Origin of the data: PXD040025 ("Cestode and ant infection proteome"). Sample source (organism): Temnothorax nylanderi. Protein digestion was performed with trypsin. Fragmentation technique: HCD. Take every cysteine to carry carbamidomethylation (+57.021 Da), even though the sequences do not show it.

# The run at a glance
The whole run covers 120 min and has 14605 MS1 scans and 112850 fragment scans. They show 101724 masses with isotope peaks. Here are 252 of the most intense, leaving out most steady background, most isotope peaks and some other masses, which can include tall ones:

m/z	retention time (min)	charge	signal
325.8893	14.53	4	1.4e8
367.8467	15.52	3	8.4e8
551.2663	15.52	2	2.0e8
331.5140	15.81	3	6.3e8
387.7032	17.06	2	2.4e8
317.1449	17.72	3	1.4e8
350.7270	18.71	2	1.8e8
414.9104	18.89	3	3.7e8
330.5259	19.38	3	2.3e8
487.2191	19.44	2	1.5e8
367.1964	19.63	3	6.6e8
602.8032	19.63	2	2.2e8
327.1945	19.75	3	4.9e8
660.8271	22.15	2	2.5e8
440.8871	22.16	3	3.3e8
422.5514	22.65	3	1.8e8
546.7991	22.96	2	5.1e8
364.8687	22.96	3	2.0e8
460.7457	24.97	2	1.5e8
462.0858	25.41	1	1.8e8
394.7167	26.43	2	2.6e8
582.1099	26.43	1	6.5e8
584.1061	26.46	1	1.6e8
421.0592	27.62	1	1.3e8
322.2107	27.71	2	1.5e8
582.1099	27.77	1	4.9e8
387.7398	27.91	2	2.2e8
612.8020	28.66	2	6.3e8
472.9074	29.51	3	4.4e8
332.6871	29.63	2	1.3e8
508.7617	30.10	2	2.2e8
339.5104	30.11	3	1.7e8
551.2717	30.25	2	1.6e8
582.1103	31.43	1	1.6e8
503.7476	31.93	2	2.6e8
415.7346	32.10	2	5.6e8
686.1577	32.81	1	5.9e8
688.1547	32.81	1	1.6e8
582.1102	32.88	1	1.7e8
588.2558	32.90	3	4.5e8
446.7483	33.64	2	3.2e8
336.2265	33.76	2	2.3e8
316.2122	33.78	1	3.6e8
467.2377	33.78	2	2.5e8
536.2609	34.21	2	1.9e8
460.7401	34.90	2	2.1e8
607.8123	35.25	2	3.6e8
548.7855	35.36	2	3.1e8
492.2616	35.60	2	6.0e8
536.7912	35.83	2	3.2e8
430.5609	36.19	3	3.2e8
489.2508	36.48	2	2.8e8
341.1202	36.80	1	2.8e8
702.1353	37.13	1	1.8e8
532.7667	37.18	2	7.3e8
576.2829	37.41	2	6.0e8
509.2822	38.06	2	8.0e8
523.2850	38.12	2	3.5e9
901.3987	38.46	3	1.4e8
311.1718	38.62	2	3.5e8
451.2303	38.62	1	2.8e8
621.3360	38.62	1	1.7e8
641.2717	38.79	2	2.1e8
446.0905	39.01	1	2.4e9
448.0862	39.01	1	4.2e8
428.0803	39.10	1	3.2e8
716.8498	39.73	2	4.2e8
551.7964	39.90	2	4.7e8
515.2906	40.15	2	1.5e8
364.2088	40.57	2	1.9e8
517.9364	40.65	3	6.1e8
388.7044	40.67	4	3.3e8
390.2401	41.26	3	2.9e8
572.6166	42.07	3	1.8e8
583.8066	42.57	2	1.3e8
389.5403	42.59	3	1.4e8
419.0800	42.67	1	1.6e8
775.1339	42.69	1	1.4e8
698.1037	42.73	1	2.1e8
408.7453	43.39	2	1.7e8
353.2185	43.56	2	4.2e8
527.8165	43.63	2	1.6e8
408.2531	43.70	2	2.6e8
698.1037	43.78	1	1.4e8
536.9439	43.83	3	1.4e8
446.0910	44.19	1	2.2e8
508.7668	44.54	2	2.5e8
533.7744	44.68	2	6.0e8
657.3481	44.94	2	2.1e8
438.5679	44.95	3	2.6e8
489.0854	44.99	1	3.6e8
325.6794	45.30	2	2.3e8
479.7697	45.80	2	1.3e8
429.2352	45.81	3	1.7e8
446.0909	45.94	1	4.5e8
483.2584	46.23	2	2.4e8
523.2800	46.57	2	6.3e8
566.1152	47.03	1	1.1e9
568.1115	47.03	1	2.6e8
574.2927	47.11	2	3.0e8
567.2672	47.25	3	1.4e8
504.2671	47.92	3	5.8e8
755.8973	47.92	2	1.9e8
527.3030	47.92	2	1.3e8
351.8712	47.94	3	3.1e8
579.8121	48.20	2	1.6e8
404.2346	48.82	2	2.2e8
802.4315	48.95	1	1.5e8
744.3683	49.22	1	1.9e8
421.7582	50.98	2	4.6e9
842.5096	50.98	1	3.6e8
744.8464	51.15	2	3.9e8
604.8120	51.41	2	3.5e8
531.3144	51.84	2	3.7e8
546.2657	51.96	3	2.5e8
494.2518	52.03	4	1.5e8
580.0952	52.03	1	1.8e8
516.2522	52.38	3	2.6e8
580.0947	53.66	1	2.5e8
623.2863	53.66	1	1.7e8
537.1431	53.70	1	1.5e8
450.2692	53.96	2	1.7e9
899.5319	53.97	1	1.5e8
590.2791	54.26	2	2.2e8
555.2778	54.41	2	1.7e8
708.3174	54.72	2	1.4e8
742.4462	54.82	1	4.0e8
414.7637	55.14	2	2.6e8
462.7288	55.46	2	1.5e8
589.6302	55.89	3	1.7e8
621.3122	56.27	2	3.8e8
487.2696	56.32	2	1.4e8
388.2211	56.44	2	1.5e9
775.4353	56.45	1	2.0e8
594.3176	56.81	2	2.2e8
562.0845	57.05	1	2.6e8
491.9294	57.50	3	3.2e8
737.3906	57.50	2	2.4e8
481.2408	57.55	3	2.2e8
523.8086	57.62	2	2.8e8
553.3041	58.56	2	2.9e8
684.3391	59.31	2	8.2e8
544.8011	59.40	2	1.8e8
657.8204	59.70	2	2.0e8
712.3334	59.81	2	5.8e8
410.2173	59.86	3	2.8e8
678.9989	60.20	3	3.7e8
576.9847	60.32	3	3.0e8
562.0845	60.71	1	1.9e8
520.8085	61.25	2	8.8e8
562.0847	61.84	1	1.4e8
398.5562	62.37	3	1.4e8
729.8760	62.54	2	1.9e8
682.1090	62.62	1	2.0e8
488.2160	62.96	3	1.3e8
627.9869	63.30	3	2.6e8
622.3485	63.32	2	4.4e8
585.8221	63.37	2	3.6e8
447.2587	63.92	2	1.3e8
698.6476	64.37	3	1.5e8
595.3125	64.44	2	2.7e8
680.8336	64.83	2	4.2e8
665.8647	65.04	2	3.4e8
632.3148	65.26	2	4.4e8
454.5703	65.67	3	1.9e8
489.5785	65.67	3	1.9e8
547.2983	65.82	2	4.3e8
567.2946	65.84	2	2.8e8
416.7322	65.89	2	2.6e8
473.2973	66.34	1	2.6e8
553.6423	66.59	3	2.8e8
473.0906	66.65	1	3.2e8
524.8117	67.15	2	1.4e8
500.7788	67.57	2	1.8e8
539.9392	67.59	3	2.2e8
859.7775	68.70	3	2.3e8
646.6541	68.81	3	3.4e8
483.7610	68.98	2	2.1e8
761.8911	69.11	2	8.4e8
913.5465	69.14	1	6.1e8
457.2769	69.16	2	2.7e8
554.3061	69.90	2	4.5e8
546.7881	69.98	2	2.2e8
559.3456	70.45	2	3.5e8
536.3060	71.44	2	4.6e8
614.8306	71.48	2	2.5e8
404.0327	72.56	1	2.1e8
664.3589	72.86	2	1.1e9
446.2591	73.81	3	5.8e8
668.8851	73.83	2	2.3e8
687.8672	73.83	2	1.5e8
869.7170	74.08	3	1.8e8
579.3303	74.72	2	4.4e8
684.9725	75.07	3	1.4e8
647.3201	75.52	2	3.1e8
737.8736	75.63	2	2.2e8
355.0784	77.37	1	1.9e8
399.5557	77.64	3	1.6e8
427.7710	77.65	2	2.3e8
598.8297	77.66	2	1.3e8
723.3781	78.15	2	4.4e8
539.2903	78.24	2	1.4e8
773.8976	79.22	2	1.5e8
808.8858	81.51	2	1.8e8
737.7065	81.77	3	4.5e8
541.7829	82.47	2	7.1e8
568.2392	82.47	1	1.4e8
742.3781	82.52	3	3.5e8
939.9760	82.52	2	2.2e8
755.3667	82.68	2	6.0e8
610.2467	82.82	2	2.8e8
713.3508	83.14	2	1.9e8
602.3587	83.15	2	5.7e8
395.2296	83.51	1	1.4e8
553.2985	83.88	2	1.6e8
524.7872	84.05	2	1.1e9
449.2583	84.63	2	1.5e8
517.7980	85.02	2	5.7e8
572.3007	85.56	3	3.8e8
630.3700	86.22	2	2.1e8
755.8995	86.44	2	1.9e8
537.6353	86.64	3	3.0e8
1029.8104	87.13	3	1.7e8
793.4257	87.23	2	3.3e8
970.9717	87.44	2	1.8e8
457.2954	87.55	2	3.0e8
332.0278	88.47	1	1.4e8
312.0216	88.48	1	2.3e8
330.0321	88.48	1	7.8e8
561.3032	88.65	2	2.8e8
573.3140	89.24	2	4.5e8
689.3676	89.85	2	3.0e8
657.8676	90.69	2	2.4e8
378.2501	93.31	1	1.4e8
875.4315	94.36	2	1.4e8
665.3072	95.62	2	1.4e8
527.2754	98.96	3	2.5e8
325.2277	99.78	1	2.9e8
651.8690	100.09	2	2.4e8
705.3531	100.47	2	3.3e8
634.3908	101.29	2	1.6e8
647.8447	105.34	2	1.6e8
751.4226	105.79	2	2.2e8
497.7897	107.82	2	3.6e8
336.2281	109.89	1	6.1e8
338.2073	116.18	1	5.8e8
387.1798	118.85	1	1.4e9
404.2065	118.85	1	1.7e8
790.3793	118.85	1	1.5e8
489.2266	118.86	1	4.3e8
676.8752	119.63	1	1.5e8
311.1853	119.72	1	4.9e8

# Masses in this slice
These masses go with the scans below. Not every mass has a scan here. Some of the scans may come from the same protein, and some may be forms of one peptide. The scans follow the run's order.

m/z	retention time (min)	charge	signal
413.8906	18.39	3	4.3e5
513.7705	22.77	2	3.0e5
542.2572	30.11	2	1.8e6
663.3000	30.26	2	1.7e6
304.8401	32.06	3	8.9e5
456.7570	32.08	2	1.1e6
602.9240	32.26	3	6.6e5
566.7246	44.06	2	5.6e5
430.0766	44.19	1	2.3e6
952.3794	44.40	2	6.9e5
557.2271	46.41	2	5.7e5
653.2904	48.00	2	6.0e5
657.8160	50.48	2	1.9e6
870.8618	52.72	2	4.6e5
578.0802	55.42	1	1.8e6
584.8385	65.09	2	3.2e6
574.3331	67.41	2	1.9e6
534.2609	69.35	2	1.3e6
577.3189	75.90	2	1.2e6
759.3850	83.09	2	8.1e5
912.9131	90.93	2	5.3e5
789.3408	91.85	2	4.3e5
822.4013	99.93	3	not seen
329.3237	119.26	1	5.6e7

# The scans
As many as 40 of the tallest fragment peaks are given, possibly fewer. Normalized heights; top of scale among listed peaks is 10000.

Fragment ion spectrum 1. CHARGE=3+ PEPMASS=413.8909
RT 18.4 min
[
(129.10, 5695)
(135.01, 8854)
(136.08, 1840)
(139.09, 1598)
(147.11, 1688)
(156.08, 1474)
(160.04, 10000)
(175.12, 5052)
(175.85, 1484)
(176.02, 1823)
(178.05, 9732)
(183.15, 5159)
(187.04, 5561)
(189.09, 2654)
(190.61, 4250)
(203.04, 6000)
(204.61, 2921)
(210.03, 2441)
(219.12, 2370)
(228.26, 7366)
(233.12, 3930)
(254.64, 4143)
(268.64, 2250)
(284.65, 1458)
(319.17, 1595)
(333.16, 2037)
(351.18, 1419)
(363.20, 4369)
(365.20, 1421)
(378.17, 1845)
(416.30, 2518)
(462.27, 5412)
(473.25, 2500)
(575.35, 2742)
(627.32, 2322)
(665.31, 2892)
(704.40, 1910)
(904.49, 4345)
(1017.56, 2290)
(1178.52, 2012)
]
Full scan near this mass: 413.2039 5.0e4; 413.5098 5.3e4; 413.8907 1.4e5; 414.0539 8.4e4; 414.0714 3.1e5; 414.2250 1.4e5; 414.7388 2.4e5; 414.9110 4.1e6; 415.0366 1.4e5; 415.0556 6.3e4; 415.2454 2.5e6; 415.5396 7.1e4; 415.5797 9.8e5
Explained peaks: 175.12 y(1) +R; 363.20 y(3) +ST; 462.27 y(4) +V; 575.35 y(5) +L; 704.40 y(6) +E; 204.61 b(4)^2+; 233.12 b(5)^2+ +G; 268.64 b(6)^2+ +A; 665.31 b(7) +E; 333.16 b(7)^2+
Putative IDs:
#1 GRGHGAELVSTR (confidence 99%)
Source protein: RNA-binding protein 8A (LOC112457291, A0A6J1Q1H6, Temnothorax curvispinosus)

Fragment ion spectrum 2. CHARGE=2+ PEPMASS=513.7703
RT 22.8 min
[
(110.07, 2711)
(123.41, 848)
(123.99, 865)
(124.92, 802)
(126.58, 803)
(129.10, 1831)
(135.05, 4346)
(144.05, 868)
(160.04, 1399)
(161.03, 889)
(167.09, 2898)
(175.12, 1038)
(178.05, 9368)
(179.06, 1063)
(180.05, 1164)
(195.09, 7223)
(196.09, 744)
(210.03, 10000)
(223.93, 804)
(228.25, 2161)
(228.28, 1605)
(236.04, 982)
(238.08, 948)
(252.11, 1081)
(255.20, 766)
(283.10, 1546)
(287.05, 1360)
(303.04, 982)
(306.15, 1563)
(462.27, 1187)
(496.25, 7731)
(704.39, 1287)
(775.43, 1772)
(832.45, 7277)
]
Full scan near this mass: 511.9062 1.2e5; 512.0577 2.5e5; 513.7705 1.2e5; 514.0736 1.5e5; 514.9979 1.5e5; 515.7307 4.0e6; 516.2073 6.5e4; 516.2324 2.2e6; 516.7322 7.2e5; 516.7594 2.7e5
Compared with scan 1, this peptide measures about 213.12 Da lighter. Recurring here: that scan's y(1), y(4) and y(6).
Explained peaks: 175.12 y(1) +R; 462.27 y(4) +VST; 704.39 y(6) +EL; 775.43 y(7) +A; 832.45 y(8) +G; 195.09 b(2) +GH; 252.11 b(3) +G; 167.09 a(2); 110.07 imm(H); 196.09 b(2) M+1
Putative IDs:
#1 GHGAELVSTR (confidence 99%)
Source protein: RNA-binding protein 8A (LOC112457291, A0A6J1Q1H6, Temnothorax curvispinosus)

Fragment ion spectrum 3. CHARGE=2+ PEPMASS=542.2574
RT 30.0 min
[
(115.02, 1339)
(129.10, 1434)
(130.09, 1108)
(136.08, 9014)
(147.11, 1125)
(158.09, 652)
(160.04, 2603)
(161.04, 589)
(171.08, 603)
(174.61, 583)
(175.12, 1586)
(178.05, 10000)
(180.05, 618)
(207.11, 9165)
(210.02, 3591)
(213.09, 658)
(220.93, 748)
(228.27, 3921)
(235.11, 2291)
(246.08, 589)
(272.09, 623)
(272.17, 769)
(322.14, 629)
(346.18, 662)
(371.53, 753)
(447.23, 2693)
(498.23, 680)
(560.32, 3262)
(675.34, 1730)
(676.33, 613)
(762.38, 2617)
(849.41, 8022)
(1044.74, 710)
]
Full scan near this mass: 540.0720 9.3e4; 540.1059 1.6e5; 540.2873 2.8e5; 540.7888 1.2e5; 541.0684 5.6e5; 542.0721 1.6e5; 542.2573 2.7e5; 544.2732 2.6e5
Explained peaks: 175.12 y(1) +R; 346.18 y(3) +GN; 447.23 y(4) +T; 560.32 y(5) +I; 675.34 y(6) +D; 762.38 y(7) +S; 849.41 y(8) +S; 235.11 b(2) +AY; 322.14 b(3) +S; 158.09 y(1)-NH3; 207.11 a(2); 136.08 imm(Y)
Putative IDs:
#1 AYSSDITGNR (confidence 99%)
Source protein: Nidogen-2 isoform X1 (LOC112467010, A0A6J1REG2, Temnothorax curvispinosus)

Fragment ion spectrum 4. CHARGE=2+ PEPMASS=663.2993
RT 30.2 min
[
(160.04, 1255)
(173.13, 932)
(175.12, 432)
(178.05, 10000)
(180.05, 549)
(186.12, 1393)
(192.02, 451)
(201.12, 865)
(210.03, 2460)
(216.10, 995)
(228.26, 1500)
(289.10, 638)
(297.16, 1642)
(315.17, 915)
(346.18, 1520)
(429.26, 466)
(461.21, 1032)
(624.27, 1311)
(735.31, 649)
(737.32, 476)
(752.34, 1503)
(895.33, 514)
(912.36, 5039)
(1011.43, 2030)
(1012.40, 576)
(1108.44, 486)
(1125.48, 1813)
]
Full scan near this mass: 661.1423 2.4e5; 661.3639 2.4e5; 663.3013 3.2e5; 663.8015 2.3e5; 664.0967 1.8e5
Explained peaks: 175.12 y(1) +R; 346.18 y(3) +NG; 461.21 y(4) +D; 624.27 y(5) +Y; 752.34 y(6) +Q; 912.36 y(7) +C; 1011.43 y(8) +V; 1125.48 y(9) +N; 201.12 b(2) +VT; 315.17 b(3) +N; 735.31 y(6)-NH3; 895.33 y(7)-NH3; 1108.44 y(9)-NH3; 297.16 b(3)-H2O; 173.13 a(2); 216.10 TN internal; 289.10 CQ internal
Putative IDs:
#1 VTNVCQYDNGR (confidence 99%)
Source protein: Nidogen-2 isoform X1 (LOC112467010, A0A6J1REG2, Temnothorax curvispinosus)

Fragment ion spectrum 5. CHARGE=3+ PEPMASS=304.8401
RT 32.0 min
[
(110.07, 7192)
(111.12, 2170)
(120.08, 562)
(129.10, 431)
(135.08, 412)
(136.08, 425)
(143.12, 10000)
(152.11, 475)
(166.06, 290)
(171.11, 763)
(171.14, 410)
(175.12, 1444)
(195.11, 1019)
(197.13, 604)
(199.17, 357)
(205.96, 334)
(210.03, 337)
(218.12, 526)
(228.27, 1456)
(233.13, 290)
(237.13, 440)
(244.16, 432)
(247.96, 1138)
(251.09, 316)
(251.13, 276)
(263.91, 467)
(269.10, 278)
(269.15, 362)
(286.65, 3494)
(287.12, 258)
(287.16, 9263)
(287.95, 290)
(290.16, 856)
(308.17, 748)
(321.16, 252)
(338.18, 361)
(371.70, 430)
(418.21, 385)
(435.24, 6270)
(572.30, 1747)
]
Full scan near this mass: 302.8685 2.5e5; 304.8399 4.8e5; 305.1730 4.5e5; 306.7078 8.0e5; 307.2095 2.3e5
Explained peaks: 175.12 y(1) +R; 338.18 y(2) +Y; 435.24 y(3) +P; 218.12 y(3)^2+; 572.30 y(4) +H; 286.65 y(4)^2+; 371.70 y(6)^2+ +AV; 171.11 b(2) +GI; 321.16 y(2)-NH3; 418.21 y(3)-NH3; 143.12 a(2); 237.13 VH internal; 308.17 AVH internal; 110.07 imm(H); 136.08 imm(Y)
Putative IDs:
#1 GIAVHPYR (confidence 99%)
Source protein: Nidogen-2 isoform X1 (LOC112467010, A0A6J1REG2, Temnothorax curvispinosus)

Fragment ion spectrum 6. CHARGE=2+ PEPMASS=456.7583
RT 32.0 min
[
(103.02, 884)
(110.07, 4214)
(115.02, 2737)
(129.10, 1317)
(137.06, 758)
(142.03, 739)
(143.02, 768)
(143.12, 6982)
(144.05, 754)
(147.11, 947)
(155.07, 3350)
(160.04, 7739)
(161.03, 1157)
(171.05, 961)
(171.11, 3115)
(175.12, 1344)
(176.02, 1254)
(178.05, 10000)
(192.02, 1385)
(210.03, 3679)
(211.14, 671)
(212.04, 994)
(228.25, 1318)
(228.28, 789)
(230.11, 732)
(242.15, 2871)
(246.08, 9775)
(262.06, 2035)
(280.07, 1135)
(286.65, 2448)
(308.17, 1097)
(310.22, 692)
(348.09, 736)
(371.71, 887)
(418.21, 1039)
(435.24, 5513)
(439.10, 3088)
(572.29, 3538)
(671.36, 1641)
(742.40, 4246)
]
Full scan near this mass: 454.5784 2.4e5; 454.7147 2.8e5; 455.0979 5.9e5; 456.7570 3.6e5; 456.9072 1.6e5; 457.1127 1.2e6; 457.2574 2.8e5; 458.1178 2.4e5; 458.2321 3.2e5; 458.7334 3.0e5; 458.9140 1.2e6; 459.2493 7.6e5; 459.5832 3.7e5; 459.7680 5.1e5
Same neutral mass as scan 5, in a different charge state and at about the same time. Recurring here: that scan's b(2), y(1), y(3), y(4), y(4)^2+ and y(6)^2+.
Explained peaks: 175.12 y(1) +R; 435.24 y(3) +PY; 572.29 y(4) +H; 286.65 y(4)^2+; 671.36 y(5) +V; 742.40 y(6) +A; 371.71 y(6)^2+; 171.11 b(2) +GI; 242.15 b(3) +A; 418.21 y(3)-NH3; 143.12 a(2); 308.17 AVH internal; 110.07 imm(H)
Putative IDs:
#1 GIAVHPYR (confidence 98%)
Source protein: Nidogen-2 isoform X1 (LOC112467010, A0A6J1REG2, Temnothorax curvispinosus)

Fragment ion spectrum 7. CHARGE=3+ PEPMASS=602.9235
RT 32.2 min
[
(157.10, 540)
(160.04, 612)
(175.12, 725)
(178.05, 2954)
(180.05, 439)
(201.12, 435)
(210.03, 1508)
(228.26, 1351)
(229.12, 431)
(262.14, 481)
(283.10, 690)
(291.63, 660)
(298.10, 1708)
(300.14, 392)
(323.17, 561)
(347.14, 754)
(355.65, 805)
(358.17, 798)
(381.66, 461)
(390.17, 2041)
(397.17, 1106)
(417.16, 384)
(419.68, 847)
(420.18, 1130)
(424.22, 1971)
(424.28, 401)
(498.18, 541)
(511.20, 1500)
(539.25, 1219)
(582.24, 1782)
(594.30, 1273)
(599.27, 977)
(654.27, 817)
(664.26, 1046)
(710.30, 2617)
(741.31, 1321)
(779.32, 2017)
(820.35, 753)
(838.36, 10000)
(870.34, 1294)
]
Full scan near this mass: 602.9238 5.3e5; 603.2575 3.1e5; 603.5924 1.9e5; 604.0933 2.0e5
Explained peaks: 424.22 y(4); 539.25 y(5) +D; 654.27 y(6) +D; 741.31 y(7) +S; 838.36 y(8) +P; 419.68 y(8)^2+; 298.10 b(2) +CH; 397.17 b(3) +V; 511.20 b(4) +N; 582.24 b(5) +A; 291.63 b(5)^2+; 710.30 b(6) +Q; 355.65 b(6)^2+; 870.34 b(7) +C; 820.35 y(8)-H2O; 347.14 b(6)-NH3^2+
Putative IDs:
#1 CHVNAQCVPSDDGGYK (confidence 99%)
Source protein: Nidogen-2 isoform X1 (LOC112467010, A0A6J1REG2, Temnothorax curvispinosus)

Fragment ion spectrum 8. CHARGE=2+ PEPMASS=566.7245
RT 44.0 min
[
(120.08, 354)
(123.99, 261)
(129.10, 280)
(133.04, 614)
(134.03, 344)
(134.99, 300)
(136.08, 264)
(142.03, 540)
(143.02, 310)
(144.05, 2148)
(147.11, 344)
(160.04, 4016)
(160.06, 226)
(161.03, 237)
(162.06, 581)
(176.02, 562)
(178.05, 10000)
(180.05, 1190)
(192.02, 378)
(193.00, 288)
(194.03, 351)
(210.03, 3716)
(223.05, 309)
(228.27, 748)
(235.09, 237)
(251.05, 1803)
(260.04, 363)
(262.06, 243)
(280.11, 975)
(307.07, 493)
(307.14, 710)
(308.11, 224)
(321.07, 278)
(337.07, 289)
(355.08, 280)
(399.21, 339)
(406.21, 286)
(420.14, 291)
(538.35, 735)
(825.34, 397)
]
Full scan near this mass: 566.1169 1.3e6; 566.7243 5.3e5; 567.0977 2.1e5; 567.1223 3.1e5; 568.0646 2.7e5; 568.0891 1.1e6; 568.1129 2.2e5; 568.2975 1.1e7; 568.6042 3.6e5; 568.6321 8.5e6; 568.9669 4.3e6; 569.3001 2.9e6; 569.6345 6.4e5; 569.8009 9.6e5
Explained peaks: 147.11 y(1) +K; 307.14 y(2) +C; 406.21 y(3) +V; 825.34 y(6) +CCV; 308.11 b(2) +CF; 129.10 y(1)-H2O; 133.04 a(1); 280.11 a(2); 120.08 imm(F)
Putative IDs:
#1 CFCCVVCK (confidence 90%)
Source protein: Paxillin isoform X2 (LOC112465207, A0A6J1R0C0, Temnothorax curvispinosus)

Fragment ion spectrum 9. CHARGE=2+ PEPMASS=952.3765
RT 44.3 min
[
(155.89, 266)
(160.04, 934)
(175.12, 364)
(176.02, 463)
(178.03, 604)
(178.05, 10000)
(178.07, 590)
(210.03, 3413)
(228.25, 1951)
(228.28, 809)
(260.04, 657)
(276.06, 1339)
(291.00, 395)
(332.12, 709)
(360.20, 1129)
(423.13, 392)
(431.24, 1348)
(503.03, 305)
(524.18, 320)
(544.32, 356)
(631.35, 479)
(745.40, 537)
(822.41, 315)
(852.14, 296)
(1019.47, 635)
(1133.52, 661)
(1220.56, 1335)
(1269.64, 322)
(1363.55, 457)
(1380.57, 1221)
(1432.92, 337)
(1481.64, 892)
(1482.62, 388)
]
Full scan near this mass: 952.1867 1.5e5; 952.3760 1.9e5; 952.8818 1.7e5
Explained peaks: 175.12 y(1) +R; 360.20 y(3) +GQ; 431.24 y(4) +A; 544.32 y(5) +L; 631.35 y(6) +S; 745.40 y(7) +N; 1019.47 y(9) +CN; 1133.52 y(10) +N; 1220.56 y(11) +S; 1380.57 y(12) +C; 1481.64 y(13) +T; 276.06 b(2) +DC; 423.13 b(3) +F; 524.18 b(4) +T; 1363.55 y(12)-NH3
Putative IDs:
#1 DCFTCSNCNNSLAGQR (confidence 99%)
Source protein: Paxillin isoform X2 (LOC112465207, A0A6J1R0C0, Temnothorax curvispinosus)

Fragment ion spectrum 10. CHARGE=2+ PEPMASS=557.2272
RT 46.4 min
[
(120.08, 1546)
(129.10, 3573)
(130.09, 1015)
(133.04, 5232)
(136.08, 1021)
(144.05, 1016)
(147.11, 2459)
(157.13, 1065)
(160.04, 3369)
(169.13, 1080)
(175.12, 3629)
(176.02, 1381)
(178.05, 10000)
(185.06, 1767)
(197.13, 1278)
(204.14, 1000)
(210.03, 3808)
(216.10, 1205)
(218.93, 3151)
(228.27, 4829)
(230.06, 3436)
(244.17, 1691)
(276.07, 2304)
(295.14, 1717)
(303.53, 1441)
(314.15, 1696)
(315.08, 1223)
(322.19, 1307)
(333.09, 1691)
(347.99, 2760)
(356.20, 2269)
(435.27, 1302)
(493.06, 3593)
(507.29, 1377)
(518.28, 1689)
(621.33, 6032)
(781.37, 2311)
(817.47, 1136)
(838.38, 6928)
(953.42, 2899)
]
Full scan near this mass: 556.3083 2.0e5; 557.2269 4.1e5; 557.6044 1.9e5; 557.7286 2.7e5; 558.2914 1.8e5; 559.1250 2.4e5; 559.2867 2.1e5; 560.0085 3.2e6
Explained peaks: 175.12 y(1) +R; 322.19 y(2) +F; 435.27 y(3) +I; 621.33 y(5) +GE; 781.37 y(6) +C; 838.38 y(7) +G; 953.42 y(8) +D; 276.07 b(2) +CD; 333.09 b(3) +G; 315.08 b(3)-H2O; 133.04 a(1); 120.08 imm(F)
Putative IDs:
#1 CDGCGEIFR (confidence 99%)
Source protein: Paxillin isoform X2 (LOC112465207, A0A6J1R0C0, Temnothorax curvispinosus)

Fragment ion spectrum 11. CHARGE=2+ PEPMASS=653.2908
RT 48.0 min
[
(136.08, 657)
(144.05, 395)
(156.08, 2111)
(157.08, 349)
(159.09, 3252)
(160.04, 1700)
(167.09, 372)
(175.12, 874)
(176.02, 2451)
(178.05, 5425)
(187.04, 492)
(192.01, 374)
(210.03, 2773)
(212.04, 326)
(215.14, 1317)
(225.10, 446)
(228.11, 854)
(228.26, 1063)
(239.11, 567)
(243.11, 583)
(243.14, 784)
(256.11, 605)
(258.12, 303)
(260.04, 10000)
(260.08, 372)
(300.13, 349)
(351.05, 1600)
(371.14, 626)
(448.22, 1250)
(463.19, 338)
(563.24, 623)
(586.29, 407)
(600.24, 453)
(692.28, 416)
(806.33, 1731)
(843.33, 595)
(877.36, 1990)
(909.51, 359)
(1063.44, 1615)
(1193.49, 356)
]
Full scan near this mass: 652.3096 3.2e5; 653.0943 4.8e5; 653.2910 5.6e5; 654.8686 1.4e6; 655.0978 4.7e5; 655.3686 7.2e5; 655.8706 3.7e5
Explained peaks: 175.12 y(1) +R; 448.22 y(4) +GTD; 563.24 y(5) +D; 692.28 y(6) +E; 806.33 y(7) +N; 877.36 y(8) +A; 1063.44 y(9) +W; 243.14 b(2) +LE; 215.14 a(2); 159.09 imm(W)
Putative IDs:
#1 LEWANEDGTDR (confidence 99%)
Source protein: Nidogen-2 isoform X1 (LOC112467010, A0A6J1REG2, Temnothorax curvispinosus)

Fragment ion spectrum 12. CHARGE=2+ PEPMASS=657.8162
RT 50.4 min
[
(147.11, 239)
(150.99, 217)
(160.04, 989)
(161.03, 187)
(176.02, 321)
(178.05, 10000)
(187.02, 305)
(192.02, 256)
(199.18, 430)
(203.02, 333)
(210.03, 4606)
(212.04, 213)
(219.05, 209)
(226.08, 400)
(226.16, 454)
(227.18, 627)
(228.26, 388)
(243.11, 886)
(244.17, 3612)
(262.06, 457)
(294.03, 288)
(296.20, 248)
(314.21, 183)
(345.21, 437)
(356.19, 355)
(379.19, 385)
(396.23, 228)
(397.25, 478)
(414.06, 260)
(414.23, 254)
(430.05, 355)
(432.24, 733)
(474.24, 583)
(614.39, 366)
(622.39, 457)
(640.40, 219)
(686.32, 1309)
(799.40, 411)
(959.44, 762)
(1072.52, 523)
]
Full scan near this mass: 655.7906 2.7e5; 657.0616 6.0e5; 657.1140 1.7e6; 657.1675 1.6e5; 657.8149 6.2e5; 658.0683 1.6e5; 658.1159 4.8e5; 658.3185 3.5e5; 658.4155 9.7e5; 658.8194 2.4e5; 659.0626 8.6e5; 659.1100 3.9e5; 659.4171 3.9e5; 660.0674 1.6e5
Explained peaks: 474.24 y(5); 686.32 y(7) +PD; 799.40 y(8) +L; 959.44 y(9) +C; 1072.52 y(10) +L; 243.11 b(2) +NQ; 356.19 b(3) +L; 226.08 b(2)-NH3
Putative IDs:
#1 NQLCLPDGQGGR (confidence 90%)
Source protein: Nidogen-2 isoform X1 (LOC112467010, A0A6J1REG2, Temnothorax curvispinosus)

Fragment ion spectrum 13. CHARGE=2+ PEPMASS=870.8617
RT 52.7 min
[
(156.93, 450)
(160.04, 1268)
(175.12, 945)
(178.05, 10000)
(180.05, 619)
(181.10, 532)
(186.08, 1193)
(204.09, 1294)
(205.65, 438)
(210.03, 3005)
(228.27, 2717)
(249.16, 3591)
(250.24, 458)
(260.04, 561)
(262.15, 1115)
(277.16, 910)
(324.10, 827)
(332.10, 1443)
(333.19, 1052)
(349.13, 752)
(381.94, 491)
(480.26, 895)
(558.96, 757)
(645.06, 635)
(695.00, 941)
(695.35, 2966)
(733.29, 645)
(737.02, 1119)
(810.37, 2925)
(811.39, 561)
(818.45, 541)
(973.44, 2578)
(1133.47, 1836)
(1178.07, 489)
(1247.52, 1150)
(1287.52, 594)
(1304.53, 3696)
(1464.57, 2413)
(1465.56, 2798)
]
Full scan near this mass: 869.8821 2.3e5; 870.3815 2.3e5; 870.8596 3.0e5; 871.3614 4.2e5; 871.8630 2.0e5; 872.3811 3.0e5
Explained peaks: 175.12 y(1) +R; 262.15 y(2) +S; 333.19 y(3) +A; 480.26 y(4) +F; 695.35 y(6) +SQ; 810.37 y(7) +D; 973.44 y(8) +Y; 1133.47 y(9) +C; 1247.52 y(10) +N; 1304.53 y(11) +G; 1464.57 y(12) +C; 277.16 b(2) +IY; 1287.52 y(11)-NH3; 249.16 a(2); 324.10 YC internal; 332.10 CGN internal
Putative IDs:
#1 IYCGNCYDSQFASR (confidence 99%)
Source protein: Paxillin isoform X2 (LOC112465207, A0A6J1R0C0, Temnothorax curvispinosus)

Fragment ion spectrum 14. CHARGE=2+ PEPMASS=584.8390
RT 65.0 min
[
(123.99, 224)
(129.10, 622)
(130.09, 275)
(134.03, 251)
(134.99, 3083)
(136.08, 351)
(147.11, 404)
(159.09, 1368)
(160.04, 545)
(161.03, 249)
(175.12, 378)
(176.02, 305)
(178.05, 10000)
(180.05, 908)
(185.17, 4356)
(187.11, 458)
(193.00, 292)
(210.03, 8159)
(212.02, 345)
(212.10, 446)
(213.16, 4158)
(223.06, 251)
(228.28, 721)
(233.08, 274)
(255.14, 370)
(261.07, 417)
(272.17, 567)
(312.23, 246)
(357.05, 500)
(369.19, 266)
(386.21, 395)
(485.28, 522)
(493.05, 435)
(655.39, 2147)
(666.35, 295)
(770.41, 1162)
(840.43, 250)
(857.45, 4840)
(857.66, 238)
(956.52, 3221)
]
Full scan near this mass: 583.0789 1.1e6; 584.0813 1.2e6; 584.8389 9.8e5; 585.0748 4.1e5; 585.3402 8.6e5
Explained peaks: 175.12 y(1) +R; 272.17 y(2) +P; 386.21 y(3) +N; 485.28 y(4) +V; 655.39 y(6) +GL; 770.41 y(7) +D; 857.45 y(8) +S; 956.52 y(9) +V; 213.16 b(2) +VL; 312.23 b(3) +V; 255.14 y(2)-NH3; 369.19 y(3)-NH3; 840.43 y(8)-NH3; 185.17 a(2); 187.11 VS internal; 212.10 NP internal
Putative IDs:
#1 VLVSDGLVNPR (confidence 99%)
Source protein: Nidogen-2 isoform X1 (LOC112467010, A0A6J1REG2, Temnothorax curvispinosus)

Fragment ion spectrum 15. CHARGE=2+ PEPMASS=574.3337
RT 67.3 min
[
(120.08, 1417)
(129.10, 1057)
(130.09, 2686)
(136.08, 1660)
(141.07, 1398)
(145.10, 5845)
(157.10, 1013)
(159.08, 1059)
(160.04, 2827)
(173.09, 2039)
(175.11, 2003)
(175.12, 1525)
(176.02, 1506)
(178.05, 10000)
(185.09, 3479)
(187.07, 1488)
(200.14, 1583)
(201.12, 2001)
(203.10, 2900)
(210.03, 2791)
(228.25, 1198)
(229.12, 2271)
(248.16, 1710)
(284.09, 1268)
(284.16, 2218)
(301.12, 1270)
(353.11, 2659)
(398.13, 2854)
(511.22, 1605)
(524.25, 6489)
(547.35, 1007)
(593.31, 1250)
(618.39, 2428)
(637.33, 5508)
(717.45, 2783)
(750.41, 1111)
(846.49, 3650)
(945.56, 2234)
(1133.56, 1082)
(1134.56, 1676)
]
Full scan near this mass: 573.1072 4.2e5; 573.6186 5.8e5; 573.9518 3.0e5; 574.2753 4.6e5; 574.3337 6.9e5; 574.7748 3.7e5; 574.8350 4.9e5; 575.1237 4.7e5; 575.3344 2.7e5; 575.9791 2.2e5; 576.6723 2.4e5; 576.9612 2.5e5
Explained peaks: 248.16 y(2) +TK; 547.35 y(5) +SLV; 618.39 y(6) +A; 717.45 y(7) +V; 846.49 y(8) +E; 945.56 y(9) +V; 203.10 b(2) +TT; 129.10 y(1)-H2O; 130.09 y(1)-NH3; 185.09 b(2)-H2O; 284.16 b(3)-H2O; 175.11 a(2)
Putative IDs:
#1 TTVEVASLVTK (confidence 99%)
Source protein: Nidogen-2 isoform X1 (LOC112467010, A0A6J1REG2, Temnothorax curvispinosus)

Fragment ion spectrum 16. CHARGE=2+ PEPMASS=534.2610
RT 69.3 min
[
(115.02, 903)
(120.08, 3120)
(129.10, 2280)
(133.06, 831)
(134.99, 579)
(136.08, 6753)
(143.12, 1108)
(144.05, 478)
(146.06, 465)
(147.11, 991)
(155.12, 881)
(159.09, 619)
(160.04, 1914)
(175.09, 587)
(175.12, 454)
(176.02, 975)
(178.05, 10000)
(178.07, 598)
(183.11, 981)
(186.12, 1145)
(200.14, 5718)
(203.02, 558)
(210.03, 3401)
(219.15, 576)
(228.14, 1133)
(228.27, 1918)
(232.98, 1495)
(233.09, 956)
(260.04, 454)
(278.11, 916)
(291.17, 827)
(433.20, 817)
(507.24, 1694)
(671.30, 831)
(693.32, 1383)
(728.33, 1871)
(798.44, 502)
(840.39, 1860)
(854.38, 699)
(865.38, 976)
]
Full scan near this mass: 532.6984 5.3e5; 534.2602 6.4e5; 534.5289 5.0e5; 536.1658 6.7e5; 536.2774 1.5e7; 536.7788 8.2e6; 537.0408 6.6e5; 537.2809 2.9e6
Explained peaks: 147.11 y(1) +K; 291.17 y(3) +SG; 507.24 y(5) +TD; 693.32 y(6) +W; 840.39 y(7) +F; 228.14 b(2) +NI; 129.10 y(1)-H2O; 186.12 y(2)-H2O; 200.14 a(2); 120.08 imm(F); 159.09 imm(W)
Putative IDs:
#1 NIFWTDSGK (confidence 99%)
Source protein: Nidogen-2 isoform X1 (LOC112467010, A0A6J1REG2, Temnothorax curvispinosus)

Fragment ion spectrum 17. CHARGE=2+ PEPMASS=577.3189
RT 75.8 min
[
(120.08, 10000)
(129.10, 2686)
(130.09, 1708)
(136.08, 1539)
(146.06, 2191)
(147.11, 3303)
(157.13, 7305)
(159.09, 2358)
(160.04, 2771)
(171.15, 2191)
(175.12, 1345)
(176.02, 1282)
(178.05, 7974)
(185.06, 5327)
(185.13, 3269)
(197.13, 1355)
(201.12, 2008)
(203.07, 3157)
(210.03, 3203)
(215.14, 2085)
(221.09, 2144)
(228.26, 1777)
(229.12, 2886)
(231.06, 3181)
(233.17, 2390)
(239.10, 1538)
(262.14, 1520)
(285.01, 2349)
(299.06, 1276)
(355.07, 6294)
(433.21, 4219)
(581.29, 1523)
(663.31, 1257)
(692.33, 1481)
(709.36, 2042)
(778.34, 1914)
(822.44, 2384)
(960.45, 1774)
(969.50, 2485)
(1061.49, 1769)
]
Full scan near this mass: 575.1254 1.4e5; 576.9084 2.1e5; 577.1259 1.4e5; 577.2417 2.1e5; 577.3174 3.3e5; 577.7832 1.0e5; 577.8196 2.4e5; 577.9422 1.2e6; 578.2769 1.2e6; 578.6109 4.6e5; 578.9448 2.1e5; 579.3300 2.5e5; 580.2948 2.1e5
Explained peaks: 147.11 y(1) +K; 581.29 y(5); 709.36 y(6) +Q; 822.44 y(7) +L; 969.50 y(8) +F; 185.13 b(2) +AI; 129.10 y(1)-H2O; 130.09 y(1)-NH3; 692.33 y(6)-NH3; 157.13 a(2); 120.08 imm(F); 136.08 imm(Y)
Putative IDs:
#1 AIFLQGDYVK (confidence 99%)
Source protein: Nidogen-2 isoform X1 (LOC112467010, A0A6J1REG2, Temnothorax curvispinosus)

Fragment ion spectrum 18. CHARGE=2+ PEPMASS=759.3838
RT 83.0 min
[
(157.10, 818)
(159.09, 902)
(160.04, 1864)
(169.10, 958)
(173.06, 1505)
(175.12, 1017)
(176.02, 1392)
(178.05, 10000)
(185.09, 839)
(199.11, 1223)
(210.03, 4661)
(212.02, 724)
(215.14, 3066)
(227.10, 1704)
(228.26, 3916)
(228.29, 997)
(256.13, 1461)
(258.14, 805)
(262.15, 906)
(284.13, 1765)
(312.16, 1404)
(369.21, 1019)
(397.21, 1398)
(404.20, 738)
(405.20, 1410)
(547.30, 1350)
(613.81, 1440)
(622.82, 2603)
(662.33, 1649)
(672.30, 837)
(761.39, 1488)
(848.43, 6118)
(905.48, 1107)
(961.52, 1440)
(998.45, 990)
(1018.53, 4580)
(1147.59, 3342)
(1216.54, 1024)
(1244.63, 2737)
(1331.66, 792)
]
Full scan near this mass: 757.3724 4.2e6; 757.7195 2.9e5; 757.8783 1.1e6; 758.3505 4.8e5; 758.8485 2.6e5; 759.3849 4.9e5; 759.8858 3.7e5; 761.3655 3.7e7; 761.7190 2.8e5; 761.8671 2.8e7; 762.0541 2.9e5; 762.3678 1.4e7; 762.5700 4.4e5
Explained peaks: 175.12 y(1) +R; 262.15 y(2) +S; 547.30 y(4) +WV; 662.33 y(5) +D; 761.39 y(6) +V; 848.43 y(7) +S; 961.52 y(8) +L; 1018.53 y(9) +G; 1147.59 y(10) +E; 1244.63 y(11) +P; 622.82 y(11)^2+; 1331.66 y(12) +S; 613.81 y(11)-H2O^2+; 169.10 b(2)-H2O; 256.13 b(3)-H2O; 157.10 SP-CO internal; 185.09 SP internal; 199.11 PE-CO internal; 227.10 PE internal; 258.14 GLS internal; 284.13 PEG internal; 397.21 PEGL internal; 159.09 imm(W)
Putative IDs:
#1 VSSPEGLSVDWVSR (confidence 99%)
Source protein: Nidogen-2 isoform X1 (LOC112467010, A0A6J1REG2, Temnothorax curvispinosus)

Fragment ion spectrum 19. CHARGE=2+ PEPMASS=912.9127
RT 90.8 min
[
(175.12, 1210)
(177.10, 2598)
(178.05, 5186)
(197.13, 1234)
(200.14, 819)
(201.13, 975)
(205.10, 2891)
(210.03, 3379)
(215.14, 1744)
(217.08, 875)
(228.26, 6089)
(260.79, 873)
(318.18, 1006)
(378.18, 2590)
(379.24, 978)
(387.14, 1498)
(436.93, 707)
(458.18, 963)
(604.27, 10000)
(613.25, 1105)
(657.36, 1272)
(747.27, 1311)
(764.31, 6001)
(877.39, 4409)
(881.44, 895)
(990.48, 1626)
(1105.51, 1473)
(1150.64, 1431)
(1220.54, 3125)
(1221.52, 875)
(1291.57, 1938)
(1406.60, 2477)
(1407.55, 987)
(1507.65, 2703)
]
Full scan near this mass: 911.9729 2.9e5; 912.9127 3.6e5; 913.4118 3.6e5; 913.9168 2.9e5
Explained peaks: 378.18 y(3) +CAK; 604.27 y(5) +PE; 764.31 y(6) +C; 877.39 y(7) +I; 990.48 y(8) +I; 1105.51 y(9) +D; 1220.54 y(10) +D; 1291.57 y(11) +A; 1406.60 y(12) +D; 1507.65 y(13) +T; 205.10 b(2) +GF; 318.18 b(3) +I; 200.14 y(2)-H2O; 201.13 y(2)-NH3; 747.27 y(6)-NH3; 177.10 a(2); 197.13 IT-H2O internal; 215.14 IT internal; 217.08 TD internal; 387.14 CPE internal; 458.18 PECA internal
Putative IDs:
#1 GFITDADDIICPECAK (confidence 99%)
Source protein: Paxillin isoform X2 (LOC112465207, A0A6J1R0C0, Temnothorax curvispinosus)

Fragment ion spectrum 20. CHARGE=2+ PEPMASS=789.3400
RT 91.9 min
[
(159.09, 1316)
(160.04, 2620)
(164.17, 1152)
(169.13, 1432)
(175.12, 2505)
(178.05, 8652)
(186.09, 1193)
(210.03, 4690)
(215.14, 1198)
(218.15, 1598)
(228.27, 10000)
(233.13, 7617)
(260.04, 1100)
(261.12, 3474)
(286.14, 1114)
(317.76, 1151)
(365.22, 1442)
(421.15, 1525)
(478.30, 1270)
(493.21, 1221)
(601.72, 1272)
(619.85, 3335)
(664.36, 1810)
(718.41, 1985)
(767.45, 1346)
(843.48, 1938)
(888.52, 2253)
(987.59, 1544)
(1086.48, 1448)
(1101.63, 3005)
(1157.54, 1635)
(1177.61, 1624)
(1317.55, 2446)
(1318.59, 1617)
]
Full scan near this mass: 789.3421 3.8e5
Explained peaks: 218.15 y(2) +AK; 365.22 y(3) +F; 478.30 y(4) +L; 664.36 y(6) +GE; 1086.48 y(9) +DCF; 1157.54 y(10) +A; 1317.55 y(11) +C; 261.12 b(2) +PY; 421.15 b(3) +C; 233.13 a(2)
Putative IDs:
#1 PYCADCFGELFAK (confidence 99%)
Source protein: Paxillin isoform X2 (LOC112465207, A0A6J1R0C0, Temnothorax curvispinosus)

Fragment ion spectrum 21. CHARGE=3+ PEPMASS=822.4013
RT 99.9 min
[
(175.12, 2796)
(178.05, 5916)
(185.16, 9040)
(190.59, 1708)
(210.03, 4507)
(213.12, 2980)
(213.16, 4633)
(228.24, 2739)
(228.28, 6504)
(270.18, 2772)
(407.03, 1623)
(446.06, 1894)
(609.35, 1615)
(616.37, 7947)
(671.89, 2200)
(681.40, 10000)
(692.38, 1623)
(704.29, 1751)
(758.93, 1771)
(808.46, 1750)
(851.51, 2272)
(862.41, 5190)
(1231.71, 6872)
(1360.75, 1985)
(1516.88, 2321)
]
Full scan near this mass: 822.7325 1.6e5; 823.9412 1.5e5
Explained peaks: none made
Putative IDs: no confident match

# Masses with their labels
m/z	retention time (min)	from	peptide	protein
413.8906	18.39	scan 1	GRGHGAELVSTR	RNA-binding protein 8A (A0A6J1Q1H6)
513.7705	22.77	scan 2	GHGAELVSTR	RNA-binding protein 8A (A0A6J1Q1H6)
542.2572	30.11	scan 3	AYSSDITGNR	Nidogen-2 isoform X1 (A0A6J1REG2)
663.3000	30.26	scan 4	VTNVCQYDNGR	Nidogen-2 isoform X1 (A0A6J1REG2)
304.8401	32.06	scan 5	GIAVHPYR	Nidogen-2 isoform X1 (A0A6J1REG2)
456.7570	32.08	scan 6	GIAVHPYR	Nidogen-2 isoform X1 (A0A6J1REG2)
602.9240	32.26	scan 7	CHVNAQCVPSDDGGYK	Nidogen-2 isoform X1 (A0A6J1REG2)
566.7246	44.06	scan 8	CFCCVVCK	Paxillin isoform X2 (A0A6J1R0C0)
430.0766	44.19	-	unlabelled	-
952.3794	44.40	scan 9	DCFTCSNCNNSLAGQR	Paxillin isoform X2 (A0A6J1R0C0)
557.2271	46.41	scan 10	CDGCGEIFR	Paxillin isoform X2 (A0A6J1R0C0)
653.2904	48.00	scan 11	LEWANEDGTDR	Nidogen-2 isoform X1 (A0A6J1REG2)
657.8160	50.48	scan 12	NQLCLPDGQGGR	Nidogen-2 isoform X1 (A0A6J1REG2)
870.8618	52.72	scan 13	IYCGNCYDSQFASR	Paxillin isoform X2 (A0A6J1R0C0)
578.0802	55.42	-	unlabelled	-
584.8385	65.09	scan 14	VLVSDGLVNPR	Nidogen-2 isoform X1 (A0A6J1REG2)
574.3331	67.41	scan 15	TTVEVASLVTK	Nidogen-2 isoform X1 (A0A6J1REG2)
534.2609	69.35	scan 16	NIFWTDSGK	Nidogen-2 isoform X1 (A0A6J1REG2)
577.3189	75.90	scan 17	AIFLQGDYVK	Nidogen-2 isoform X1 (A0A6J1REG2)
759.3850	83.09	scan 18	VSSPEGLSVDWVSR	Nidogen-2 isoform X1 (A0A6J1REG2)
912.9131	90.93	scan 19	GFITDADDIICPECAK	Paxillin isoform X2 (A0A6J1R0C0)
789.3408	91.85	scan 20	PYCADCFGELFAK	Paxillin isoform X2 (A0A6J1R0C0)
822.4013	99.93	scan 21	unlabelled	-
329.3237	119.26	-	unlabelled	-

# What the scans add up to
- Scans 1 and 2: 2 peptides of RNA-binding protein 8A (LOC112457291, A0A6J1Q1H6, Temnothorax curvispinosus). These scans cover residues 35-46 of its 166 residues.
- Scans 3, 4, 5, 6, 7, 11, 12, 14, 15, 16, 17 and 18: 11 peptides of Nidogen-2 isoform X1 (LOC112467010, A0A6J1REG2, Temnothorax curvispinosus). These scans cover residues 939-954, 1109-1118, 1136-1169, 1173-1191, 1206-1226, 1327-1337 and 1341-1352 of its 1371 residues.
- Scans 8, 9, 10, 13, 19 and 20: 6 peptides of Paxillin isoform X2 (LOC112465207, A0A6J1R0C0, Temnothorax curvispinosus). These scans cover residues 664-686, 703-710, 761-776, 784-796 and 839-854 of its 858 residues.